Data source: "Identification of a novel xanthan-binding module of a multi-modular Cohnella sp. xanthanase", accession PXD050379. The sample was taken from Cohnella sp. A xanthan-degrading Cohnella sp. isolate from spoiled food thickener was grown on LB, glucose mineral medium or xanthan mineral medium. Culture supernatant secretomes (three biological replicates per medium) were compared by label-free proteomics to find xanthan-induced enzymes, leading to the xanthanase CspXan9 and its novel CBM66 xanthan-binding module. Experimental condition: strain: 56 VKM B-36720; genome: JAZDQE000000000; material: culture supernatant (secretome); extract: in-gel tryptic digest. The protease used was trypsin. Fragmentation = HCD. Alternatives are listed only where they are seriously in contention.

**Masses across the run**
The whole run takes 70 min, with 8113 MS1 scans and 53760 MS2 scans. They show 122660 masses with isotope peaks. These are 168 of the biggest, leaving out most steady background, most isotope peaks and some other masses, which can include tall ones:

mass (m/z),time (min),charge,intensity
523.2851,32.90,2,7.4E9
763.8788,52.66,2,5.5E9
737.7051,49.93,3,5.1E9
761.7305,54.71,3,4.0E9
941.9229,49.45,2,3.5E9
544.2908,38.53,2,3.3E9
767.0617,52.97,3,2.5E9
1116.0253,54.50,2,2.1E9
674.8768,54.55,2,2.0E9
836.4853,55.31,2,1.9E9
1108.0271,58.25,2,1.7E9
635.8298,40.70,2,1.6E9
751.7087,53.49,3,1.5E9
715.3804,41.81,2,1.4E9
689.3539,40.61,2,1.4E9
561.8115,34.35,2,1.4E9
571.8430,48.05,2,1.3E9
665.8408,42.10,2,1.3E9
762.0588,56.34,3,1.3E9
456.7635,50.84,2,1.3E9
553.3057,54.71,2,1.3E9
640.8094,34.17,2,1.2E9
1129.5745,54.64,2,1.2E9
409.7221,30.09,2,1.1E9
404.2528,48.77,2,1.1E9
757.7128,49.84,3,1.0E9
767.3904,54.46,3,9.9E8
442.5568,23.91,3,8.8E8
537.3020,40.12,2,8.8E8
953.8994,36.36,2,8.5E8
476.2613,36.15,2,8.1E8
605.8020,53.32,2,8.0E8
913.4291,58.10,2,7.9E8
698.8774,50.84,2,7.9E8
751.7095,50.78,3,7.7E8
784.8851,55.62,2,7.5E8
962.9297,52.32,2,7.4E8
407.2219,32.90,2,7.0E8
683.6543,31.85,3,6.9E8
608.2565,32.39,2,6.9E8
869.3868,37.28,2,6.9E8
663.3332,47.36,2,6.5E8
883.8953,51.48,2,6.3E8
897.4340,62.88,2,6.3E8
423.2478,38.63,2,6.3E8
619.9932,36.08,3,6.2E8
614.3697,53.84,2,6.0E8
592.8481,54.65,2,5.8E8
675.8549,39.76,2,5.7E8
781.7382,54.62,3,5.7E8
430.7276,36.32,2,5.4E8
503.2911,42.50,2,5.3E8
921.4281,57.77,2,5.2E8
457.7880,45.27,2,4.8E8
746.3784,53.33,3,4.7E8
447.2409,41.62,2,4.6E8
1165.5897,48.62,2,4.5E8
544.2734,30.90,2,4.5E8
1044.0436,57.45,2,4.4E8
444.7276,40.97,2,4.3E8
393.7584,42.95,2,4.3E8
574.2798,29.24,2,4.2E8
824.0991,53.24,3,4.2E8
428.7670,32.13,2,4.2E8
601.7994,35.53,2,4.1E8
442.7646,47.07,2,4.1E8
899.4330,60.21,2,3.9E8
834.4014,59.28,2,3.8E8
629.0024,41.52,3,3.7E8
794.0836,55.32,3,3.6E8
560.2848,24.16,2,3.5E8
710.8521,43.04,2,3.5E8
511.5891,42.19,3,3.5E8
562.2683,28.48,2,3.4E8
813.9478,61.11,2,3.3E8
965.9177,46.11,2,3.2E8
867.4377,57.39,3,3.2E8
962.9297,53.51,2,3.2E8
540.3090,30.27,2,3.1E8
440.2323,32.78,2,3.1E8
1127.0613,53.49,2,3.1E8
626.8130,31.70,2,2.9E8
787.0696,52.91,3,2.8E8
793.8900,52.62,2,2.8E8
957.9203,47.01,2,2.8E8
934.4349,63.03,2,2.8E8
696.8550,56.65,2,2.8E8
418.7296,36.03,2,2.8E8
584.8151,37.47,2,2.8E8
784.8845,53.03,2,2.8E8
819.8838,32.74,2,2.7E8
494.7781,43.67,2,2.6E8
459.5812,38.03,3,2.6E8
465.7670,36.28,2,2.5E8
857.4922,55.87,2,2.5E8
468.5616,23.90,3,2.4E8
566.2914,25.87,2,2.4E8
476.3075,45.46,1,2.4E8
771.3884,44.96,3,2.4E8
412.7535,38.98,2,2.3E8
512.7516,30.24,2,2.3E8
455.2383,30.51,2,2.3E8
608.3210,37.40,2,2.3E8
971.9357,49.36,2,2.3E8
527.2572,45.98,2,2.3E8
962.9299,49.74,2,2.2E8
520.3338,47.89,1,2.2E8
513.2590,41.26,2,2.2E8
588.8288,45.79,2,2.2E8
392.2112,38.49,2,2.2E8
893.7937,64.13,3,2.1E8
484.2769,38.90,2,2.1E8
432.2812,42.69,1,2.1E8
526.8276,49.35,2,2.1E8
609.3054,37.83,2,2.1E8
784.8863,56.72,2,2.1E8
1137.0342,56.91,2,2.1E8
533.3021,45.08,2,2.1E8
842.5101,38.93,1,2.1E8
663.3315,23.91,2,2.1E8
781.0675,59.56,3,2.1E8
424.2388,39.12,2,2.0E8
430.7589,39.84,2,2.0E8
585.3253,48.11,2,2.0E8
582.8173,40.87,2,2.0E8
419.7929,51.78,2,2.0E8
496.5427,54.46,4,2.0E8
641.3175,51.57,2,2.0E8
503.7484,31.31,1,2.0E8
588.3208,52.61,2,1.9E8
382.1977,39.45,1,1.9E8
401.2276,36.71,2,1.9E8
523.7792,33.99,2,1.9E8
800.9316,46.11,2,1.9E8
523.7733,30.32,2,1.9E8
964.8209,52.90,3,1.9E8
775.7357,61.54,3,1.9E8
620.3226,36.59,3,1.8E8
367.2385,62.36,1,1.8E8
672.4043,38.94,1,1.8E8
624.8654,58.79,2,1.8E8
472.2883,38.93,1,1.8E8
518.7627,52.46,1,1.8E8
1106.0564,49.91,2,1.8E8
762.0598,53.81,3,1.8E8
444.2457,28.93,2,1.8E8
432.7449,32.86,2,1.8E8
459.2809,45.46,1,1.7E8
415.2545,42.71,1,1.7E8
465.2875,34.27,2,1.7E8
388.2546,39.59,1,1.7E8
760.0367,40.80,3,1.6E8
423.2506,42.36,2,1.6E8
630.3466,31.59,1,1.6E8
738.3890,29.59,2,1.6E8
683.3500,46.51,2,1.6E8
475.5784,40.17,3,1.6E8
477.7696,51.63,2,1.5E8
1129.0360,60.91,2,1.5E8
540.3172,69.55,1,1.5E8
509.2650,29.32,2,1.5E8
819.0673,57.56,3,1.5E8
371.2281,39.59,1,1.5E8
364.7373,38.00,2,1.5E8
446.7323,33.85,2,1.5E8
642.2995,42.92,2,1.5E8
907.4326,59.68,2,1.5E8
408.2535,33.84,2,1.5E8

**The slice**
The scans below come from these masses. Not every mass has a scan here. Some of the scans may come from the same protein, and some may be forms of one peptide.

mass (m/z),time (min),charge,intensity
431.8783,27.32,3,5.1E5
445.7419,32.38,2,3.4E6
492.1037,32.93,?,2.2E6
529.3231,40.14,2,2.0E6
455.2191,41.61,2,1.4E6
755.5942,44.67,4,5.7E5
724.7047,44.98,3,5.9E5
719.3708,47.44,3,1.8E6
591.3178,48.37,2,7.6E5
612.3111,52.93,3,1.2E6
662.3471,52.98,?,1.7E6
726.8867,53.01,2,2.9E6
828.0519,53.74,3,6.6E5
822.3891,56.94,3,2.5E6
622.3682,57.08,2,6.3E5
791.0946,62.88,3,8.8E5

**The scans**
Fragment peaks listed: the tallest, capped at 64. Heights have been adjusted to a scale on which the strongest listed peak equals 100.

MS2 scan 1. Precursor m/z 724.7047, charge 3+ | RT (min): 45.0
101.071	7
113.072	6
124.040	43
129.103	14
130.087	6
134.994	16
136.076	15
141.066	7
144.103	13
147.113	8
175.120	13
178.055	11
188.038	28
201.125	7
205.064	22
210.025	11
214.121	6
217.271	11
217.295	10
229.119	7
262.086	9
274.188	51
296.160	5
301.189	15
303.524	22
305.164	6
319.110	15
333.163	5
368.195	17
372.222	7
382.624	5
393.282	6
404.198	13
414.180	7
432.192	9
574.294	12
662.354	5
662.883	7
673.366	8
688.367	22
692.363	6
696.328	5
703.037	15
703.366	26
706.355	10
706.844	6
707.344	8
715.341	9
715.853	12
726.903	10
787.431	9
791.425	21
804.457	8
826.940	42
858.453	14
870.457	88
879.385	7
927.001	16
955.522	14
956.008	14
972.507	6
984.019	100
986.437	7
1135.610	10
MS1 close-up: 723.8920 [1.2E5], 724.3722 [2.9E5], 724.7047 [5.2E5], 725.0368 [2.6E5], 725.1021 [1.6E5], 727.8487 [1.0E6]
Best hit: GM(+15.99)GGLSAEERPVIGQVANDVR selected as M+1 (very high, 99%)
From: Phenylalanine--tRNA ligase alpha subunit (pheS, A0ABT6TCX2, Cohnella hashimotonis)
Annotation: y19++ (984.019), y16++ (870.457), y2 (274.188), y15++ (826.940), precursor-CH4SO+++ isotope (703.366), b2 (205.064), y14++ (791.425), b5-CH4SO (368.195), y17++ (927.001), b4 (319.110), precursor-CH4SO+++ (703.037), y8 (858.453), y18++ (955.522), a5 (404.198), y1 (175.120), y5 (574.294), y13++ (726.903), b3 (262.086), b5 (432.192), y6 (673.366), imm. Q (101.071), int. LS (201.125), b2-CH4SO (141.066), b5-H2O (414.180), b10-H2O (986.437)

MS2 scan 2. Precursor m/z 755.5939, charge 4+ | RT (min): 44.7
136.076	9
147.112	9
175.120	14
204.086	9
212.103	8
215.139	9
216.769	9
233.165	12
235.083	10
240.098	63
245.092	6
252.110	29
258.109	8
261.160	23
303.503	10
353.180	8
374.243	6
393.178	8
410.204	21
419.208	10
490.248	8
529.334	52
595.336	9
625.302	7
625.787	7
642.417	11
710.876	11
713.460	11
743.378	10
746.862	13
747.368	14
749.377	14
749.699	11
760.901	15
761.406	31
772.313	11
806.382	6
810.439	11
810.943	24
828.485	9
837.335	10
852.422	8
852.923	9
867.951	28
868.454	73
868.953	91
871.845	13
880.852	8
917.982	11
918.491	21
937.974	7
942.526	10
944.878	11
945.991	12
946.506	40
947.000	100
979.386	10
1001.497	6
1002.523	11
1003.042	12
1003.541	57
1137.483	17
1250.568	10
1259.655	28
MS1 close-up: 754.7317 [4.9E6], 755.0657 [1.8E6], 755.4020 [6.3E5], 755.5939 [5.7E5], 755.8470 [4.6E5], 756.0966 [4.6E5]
Best hit: GDYFHC(+57.02)SPNNHVNMSQSTNDAIPTALK selected as M+1 (high, 90%)
From: Aspartate ammonia-lyase (aspA, A0ABT6TGX1, Cohnella hashimotonis)
Annotation: y5 (529.334), b15-H2O++ (871.845), b16++ (944.878), y6 (642.417), y7 (713.460), b14++ (837.335), y9 (942.526), b17-H2O++ (979.386), y8 (828.485), imm. Y (136.076), y1 (147.112), b15++ (880.852)

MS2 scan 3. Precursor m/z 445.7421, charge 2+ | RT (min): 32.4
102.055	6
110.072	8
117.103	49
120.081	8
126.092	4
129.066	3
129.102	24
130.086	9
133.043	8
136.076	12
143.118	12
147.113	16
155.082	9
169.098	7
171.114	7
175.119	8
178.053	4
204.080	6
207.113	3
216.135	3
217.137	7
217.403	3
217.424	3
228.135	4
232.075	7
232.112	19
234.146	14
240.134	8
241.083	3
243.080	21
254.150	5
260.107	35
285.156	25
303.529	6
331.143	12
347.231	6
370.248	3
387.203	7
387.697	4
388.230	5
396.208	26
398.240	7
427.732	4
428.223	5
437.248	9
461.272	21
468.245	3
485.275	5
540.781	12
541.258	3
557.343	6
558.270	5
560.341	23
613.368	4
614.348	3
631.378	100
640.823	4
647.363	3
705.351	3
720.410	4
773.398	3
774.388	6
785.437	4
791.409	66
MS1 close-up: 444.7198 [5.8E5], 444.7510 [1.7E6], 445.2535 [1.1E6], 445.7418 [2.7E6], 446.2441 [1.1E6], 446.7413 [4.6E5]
Best hit: VC(+57.02)AVNLSK (very high, 99%)
From: Aspartate ammonia-lyase (aspA, A0ABT6TGX1, Cohnella hashimotonis)
Annotation: y6 (631.378), y7 (791.409), b2 (260.107), y7++ (396.208), int. AVN (285.156), y1-H2O (129.102), y5 (560.341), y4 (461.272), a2 (232.112), y1 (147.113), y2 (234.146), int. AV-CO (143.118), b3 (331.143), y1-NH3 (130.086), imm. C(cam) (133.043), int. AVNL (398.240), y7-H2O++ (387.203), int. AV (171.114), int. C(+57.02)A (232.075), int. C(+57.02)A-CO (204.080), y3 (347.231), y7-NH3 (774.388), y6-H2O (613.368), y7-NH3++ (387.697), int. NL (228.135), y7-H2O (773.398), y2-H2O (216.135), y6-NH3 (614.348)

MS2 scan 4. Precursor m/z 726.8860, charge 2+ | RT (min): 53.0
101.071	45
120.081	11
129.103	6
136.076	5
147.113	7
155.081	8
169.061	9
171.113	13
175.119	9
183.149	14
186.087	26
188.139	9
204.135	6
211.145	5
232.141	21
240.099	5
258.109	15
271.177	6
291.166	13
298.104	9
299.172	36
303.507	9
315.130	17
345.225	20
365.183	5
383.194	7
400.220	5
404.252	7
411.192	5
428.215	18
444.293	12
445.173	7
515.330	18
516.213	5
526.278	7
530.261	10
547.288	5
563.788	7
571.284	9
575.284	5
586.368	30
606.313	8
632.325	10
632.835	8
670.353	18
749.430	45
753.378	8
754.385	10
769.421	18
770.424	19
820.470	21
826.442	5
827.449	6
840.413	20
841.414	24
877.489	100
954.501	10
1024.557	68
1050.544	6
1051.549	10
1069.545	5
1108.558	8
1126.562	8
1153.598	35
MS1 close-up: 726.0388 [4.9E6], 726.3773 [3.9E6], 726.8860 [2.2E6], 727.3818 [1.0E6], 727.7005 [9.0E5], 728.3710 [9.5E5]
Best hit: LGQEFGAYAAVLGR selected as M+1 (very high, 99%)
From: Aspartate ammonia-lyase (aspA, A0ABT6TGX1, Cohnella hashimotonis)
Annotation: y9 (877.489), y10 (1024.557), imm. Q (101.071), y7 (749.430), b3 (299.172), y11 (1153.598), y6 (586.368), int. GQ (186.087), y2 (232.141), y8 (820.470), y3 (345.225), y5 (515.330), b4 (428.215), int. GQE (315.130), int. QE (258.109), b2 (171.113), y4 (444.293), imm. F (120.081), y12-H2O++ (632.325), y1 (175.119), a3 (271.177), a5 (547.288), imm. Y (136.076), a4 (400.220), int. QE-H2O (240.099), b5 (575.284), b4-NH3 (411.192)

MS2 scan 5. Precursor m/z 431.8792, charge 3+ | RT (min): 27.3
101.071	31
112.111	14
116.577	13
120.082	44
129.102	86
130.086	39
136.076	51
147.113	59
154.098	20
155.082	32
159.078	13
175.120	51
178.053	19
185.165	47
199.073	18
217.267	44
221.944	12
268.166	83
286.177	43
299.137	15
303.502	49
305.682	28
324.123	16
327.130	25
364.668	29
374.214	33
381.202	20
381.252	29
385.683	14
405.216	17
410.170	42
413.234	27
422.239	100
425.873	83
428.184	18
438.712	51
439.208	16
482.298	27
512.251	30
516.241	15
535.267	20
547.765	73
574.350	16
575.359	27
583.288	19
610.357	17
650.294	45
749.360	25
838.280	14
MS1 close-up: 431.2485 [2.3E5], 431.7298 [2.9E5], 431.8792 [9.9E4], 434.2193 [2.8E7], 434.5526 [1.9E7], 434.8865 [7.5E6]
Best hit: QAAFDRAETER (very high, 99%)
From: Phenylalanine--tRNA ligase alpha subunit (pheS, A0ABT6TCX2, Cohnella hashimotonis)
Annotation: precursor-H2O+++ (425.873), y9++ (547.765), y1 (175.120), y7++ (438.712), imm. F (120.082), a1 (101.071), y8++ (512.251), y6++ (381.202), y10++ (583.288), y3 (405.216), y4-H2O (516.241)

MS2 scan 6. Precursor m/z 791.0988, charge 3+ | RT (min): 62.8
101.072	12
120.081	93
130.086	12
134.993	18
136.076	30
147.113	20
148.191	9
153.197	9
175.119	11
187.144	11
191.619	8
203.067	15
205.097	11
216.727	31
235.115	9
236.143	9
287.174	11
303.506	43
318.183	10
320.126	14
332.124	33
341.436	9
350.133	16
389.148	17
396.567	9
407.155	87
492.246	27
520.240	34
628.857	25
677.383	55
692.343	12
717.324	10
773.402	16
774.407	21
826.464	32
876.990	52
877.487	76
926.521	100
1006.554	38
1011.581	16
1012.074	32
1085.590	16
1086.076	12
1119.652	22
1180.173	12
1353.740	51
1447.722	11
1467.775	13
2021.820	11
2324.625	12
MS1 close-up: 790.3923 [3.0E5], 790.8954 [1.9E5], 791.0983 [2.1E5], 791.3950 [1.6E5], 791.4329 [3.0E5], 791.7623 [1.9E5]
Best hit: DSFGIVTALNPHLGYEVAAGLVK (very high, 99%)
From: Aspartate ammonia-lyase (aspA, A0ABT6TGX1, Cohnella hashimotonis)
Annotation: y18++ (926.521), imm. F (120.081), b4 (407.155), y17++ isotope (877.487), y13++ (677.383), y17++ (876.990), y13 (1353.740), y10 (1006.554), b5 (520.240), b3-H2O (332.124), y20++ isotope (1012.074), y16++ (826.464), imm. Y (136.076), a5 (492.246), y12++ (628.857), y11 (1119.652), y1 (147.113), b4-H2O (389.148), y20++ (1011.581), b3 (350.133), b2 (203.067), y14 (1467.775), y1-NH3 (130.086), int. FG (205.097), int. FGI (318.183)

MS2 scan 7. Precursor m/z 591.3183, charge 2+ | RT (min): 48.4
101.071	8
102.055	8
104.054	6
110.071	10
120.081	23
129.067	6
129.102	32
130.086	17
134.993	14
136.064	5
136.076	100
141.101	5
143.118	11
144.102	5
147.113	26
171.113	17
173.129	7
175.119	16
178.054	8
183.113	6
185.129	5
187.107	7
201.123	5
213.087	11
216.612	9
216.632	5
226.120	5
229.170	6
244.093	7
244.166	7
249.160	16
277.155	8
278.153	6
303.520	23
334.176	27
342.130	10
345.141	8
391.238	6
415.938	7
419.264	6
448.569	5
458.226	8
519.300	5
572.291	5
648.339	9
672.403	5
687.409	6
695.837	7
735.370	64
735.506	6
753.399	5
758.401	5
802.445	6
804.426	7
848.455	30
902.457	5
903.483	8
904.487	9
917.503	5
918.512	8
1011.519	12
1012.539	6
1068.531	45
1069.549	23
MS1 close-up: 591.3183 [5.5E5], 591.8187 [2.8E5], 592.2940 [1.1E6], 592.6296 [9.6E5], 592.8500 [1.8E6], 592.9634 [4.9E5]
Best hit: IGYISEQLMK (very high, 99%)
From: uroporphyrinogen-III C-methyltransferase (cobA, A0ABT6TEV1, Cohnella hashimotonis)
Annotation: imm. Y (136.076), y6 (735.370), y9 (1068.531), y1-H2O (129.102), y7 (848.455), b3 (334.176), y1 (147.113), b2 (171.113), y1-NH3 (130.086), int. YI-CO (249.160), y8 (1011.519), a2 (143.118), b8 (904.487), y5 (648.339), int. YI (277.155), imm. E (102.055), int. ISEQ (458.226), int. SEQ (345.141), imm. Q (101.071), int. IS-CO (173.129), y2 (278.153), int. IS-H2O (183.113), imm. M (104.054), y3 (391.238), y4 (519.300), int. IS (201.123)

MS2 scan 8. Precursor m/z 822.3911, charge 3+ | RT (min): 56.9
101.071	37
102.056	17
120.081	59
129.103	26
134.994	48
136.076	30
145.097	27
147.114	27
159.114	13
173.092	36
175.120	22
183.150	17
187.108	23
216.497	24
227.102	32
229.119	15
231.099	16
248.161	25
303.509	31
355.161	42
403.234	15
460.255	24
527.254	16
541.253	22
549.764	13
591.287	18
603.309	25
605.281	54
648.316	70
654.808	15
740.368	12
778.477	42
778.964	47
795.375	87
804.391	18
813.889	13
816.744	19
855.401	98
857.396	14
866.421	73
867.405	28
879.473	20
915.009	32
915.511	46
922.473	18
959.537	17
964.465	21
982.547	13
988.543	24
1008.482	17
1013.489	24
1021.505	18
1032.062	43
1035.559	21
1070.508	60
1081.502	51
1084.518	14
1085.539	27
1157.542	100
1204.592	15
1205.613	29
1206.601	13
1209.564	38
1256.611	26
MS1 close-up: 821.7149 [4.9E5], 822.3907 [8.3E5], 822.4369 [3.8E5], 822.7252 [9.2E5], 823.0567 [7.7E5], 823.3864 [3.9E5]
Best hit: VLEHGGFDPEQVSGFAFGMGVER (very high, 99%)
From: Phenylalanine--tRNA ligase alpha subunit (pheS, A0ABT6TCX2, Cohnella hashimotonis)
Annotation: y11 (1157.542), b8 (855.401), y7 (795.375), y8 (866.421), y6 (648.316), y10 (1070.508), imm. F (120.081), b11++ (605.281), b10 (1081.502), int. PEQ (355.161), b11 (1209.564), imm. Q (101.071), int. PE (227.102), y12 (1256.611), y9 (1013.489), y4 (460.255), int. VS (187.108), b10++ (541.253), y1 (175.120), y5 (591.287), imm. E (102.056), y10-NH3++ (527.254), int. VE (229.119), y3 (403.234), b12++ (654.808), int. VS-CO (159.114), b7 (740.368)

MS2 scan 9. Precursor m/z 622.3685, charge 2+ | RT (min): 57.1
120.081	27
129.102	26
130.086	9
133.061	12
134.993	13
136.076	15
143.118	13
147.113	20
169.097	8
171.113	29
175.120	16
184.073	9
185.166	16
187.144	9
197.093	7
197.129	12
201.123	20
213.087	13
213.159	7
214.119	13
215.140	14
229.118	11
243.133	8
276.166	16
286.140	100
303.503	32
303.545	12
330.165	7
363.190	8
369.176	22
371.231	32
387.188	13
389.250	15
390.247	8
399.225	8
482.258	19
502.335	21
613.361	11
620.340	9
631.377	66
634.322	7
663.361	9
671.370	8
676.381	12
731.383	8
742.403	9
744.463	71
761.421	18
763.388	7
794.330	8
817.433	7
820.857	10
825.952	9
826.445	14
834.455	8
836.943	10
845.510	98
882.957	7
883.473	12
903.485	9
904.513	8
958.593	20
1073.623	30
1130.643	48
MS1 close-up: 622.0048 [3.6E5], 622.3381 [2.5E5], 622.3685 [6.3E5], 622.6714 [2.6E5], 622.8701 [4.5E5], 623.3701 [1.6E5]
Best hit: IGDLTIELITR (high, 95%)
From: Response regulator transcription factor (KB449_11735, A0ABT6TH52, Cohnella hashimotonis)
Annotation: b3 (286.140), y7 (845.510), y6 (744.463), y5 (631.377), y10 (1130.643), a4 (371.231), y9 (1073.623), b2 (171.113), y4 (502.335), int. DL-CO (201.123), y8 (958.593), b5-H2O (482.258), y1 (175.120), y2 (276.166), y3 (389.250), int. LT (215.140), int. GDLT (387.188), a2 (143.118), int. LT-H2O (197.129), int. DL (229.118), b6 (613.361), int. LT-CO (187.144), b7 (742.403), int. IE (243.133), b4 (399.225), int. DLT (330.165)

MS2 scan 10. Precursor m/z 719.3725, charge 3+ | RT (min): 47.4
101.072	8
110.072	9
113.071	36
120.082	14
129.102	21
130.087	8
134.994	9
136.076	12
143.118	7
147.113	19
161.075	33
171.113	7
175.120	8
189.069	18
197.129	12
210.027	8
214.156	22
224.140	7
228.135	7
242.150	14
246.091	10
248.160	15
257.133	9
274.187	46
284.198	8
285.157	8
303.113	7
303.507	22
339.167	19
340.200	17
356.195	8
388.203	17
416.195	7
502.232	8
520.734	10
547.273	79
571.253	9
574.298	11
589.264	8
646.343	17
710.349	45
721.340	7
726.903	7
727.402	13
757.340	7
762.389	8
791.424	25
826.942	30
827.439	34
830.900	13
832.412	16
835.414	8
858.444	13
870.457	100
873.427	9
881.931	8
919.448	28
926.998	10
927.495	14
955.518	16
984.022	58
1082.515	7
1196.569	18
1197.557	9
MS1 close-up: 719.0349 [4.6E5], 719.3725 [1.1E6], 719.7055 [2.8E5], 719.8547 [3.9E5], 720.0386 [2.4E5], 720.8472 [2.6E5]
Best hit: GMGGLSAEERPVIGQVANDVR selected as M+1 (very high, 99%)
From: Phenylalanine--tRNA ligase alpha subunit (pheS, A0ABT6TCX2, Cohnella hashimotonis)
Annotation: y16++ (870.457), y19++ (984.022), y2 (274.187), y15++ isotope (827.439), a2 (161.075), y15++ (826.942), y14++ (791.424), b2 (189.069), a5 (388.203), y18++ (955.518), y17++ isotope (927.495), y8 (858.444), y13++ isotope (727.402), y5 (574.298), y17++ (926.998), b3 (246.091), imm. Q (101.072), int. GQVA (356.195), int. GQV (285.157), y1 (175.120), int. GGL (228.135), b4 (303.113), b5 (416.195), y13++ (726.903)

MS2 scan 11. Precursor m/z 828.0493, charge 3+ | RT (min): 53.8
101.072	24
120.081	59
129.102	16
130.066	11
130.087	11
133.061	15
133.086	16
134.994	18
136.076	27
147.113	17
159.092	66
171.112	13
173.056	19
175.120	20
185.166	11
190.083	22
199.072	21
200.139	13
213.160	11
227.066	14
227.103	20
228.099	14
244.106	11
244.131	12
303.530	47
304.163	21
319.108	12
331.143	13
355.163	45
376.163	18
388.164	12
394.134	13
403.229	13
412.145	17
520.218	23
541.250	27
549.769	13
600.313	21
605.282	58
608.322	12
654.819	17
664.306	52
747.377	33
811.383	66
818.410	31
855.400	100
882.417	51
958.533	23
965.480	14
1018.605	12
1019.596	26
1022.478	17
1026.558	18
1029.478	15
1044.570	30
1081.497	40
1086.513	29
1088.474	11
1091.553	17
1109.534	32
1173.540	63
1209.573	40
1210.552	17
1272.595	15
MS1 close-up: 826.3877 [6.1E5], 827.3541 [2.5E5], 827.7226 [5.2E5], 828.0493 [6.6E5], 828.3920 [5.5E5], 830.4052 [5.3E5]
Best hit: VLEHGGFDPEQVSGFAFGM(+15.99)GVER selected as M+1 (high, 85%) or something unlisted (very low, 15%)
From: Phenylalanine--tRNA ligase alpha subunit (pheS, A0ABT6TCX2, Cohnella hashimotonis)
Annotation: b8 (855.400), y7 (811.383), y11 (1173.540), imm. F (120.081), b11++ (605.282), y6 (664.306), y8 (882.417), int. PEQ (355.163), b11 (1209.573), b10 (1081.497), y7-CH4SO (747.377), y11-CH4SO (1109.534), y10 (1086.513), b10++ (541.250), imm. Q (101.072), y6-CH4SO (600.313), y2 (304.163), y1 (175.120), int. PE (227.103), b12++ (654.819), y9 (1029.478), y12 (1272.595), y9-CH4SO (965.480), y3 (403.229), int. VSG (244.131), a2 (185.166), b2 (213.160)

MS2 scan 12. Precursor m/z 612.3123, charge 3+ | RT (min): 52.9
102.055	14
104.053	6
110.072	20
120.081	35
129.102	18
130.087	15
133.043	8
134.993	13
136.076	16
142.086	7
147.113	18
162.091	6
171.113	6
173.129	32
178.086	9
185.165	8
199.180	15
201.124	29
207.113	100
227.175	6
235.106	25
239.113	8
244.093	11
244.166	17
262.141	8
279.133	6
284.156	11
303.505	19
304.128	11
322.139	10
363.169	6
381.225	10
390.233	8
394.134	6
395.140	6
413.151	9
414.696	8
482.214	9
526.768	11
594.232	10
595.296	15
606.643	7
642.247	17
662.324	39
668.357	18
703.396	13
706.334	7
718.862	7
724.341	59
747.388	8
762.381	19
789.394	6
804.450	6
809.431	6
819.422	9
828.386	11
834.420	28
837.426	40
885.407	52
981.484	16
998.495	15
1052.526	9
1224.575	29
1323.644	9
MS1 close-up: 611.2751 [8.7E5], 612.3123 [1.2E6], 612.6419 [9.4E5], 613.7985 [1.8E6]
Best hit: HTGWIEILGC(+57.02)GMVHPK (very high, 99%)
From: a variant or close relative of Phenylalanine--tRNA ligase alpha subunit (pheS, A0ABT6TCX2, Cohnella hashimotonis)
Annotation: b6 (724.341), y8 (885.407), b7 (837.426), b11 (1224.575), imm. H (110.072), y1-H2O (129.102), y6 (668.357), y1 (147.113), y2 (244.166), y9 (998.495), b5 (595.296), y1-NH3 (130.087), imm. E (102.055), y7 (828.386), y3 (381.225), b4 (482.214), b7-H2O (819.422), y7++ (414.696), imm. C(cam) (133.043), b2 (239.113), b6-H2O (706.334), a7 (809.431), imm. M (104.053)

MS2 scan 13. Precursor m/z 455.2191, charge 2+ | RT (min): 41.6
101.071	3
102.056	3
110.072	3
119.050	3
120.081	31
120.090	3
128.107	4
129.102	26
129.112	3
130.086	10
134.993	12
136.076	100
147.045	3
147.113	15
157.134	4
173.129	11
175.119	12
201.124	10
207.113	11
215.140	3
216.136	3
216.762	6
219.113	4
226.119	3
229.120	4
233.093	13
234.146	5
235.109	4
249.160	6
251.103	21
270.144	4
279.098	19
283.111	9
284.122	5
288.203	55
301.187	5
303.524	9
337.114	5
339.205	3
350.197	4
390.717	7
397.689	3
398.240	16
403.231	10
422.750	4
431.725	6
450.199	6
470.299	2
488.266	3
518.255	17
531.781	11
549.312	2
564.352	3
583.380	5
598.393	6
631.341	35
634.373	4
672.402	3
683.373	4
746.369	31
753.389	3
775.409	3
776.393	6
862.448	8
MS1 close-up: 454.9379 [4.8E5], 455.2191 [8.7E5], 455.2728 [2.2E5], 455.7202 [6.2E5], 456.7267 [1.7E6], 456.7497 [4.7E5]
Best hit: YDIDDIR (very high, 99%)
From: Phenylalanine--tRNA ligase alpha subunit (pheS, A0ABT6TCX2, Cohnella hashimotonis)
Annotation: imm. Y (136.076), y2 (288.203), y5 (631.341), y6 (746.369), a2 (251.103), b2 (279.098), y4 (518.255), y1 (175.119), y3 (403.231), int. DI-CO (201.124), int. DI (229.120), imm. R (129.112)

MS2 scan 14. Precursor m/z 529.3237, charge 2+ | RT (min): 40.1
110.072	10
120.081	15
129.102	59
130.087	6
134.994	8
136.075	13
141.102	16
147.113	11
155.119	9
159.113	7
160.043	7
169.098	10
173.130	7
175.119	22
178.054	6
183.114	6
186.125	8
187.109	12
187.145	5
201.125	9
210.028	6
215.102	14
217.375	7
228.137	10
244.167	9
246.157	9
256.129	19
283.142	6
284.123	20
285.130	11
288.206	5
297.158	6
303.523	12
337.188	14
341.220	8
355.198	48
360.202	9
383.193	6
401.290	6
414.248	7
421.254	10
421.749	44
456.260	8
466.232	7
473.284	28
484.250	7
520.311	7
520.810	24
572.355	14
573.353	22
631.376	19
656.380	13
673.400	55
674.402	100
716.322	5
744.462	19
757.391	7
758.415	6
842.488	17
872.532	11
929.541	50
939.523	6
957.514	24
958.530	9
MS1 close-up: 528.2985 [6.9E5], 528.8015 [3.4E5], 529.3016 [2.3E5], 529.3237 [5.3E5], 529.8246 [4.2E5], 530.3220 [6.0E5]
Best hit: KGQLTEILR (very high, 99%)
From: Phenylalanine--tRNA ligase alpha subunit (pheS, A0ABT6TCX2, Cohnella hashimotonis)
Annotation: y8 (929.541), precursor-NH3++ (520.810), y1 (175.119), y5 (631.376), y6 (744.462), y7 (872.532), b2-NH3 (169.098), y8-H2O++ (456.260), b2 (186.125), precursor-H2O++ (520.311), b3-NH3 (297.158), y3 (401.290), y2 (288.206)

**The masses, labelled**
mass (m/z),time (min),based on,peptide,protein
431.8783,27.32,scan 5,QAAFDRAETER,pheS
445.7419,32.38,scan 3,VC(+57.02)AVNLSK,aspA
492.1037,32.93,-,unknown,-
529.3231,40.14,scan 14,KGQLTEILR,pheS
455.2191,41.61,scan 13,YDIDDIR,pheS
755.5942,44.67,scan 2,GDYFHC(+57.02)SPNNHVNMSQSTNDAIPTALK selected as M+1,aspA
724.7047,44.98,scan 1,GM(+15.99)GGLSAEERPVIGQVANDVR selected as M+1,pheS
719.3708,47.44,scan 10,GMGGLSAEERPVIGQVANDVR selected as M+1,pheS
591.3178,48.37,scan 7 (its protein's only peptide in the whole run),IGYISEQLMK,cobA (rests on one peptide)
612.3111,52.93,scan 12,HTGWIEILGC(+57.02)GMVHPK,a variant or close relative of pheS
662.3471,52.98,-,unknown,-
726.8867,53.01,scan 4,LGQEFGAYAAVLGR selected as M+1,aspA
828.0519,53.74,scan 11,VLEHGGFDPEQVSGFAFGM(+15.99)GVER selected as M+1,pheS
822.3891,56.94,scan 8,VLEHGGFDPEQVSGFAFGMGVER,pheS
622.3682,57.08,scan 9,IGDLTIELITR,Response regulator transcription factor (A0ABT6TH52)
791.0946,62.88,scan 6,DSFGIVTALNPHLGYEVAAGLVK,aspA

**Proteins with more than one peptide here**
- Scans 1, 5, 8, 10, 11, 12, 13 and 14: 6 peptides of Phenylalanine--tRNA ligase alpha subunit (pheS, A0ABT6TCX2, Cohnella hashimotonis) or of its close relatives.
- Scans 2, 3, 4 and 6: 4 peptides of Aspartate ammonia-lyase (aspA, A0ABT6TGX1, Cohnella hashimotonis). These scans cover residues 122-148, 195-208, 281-288 and 402-424 of its 474 residues.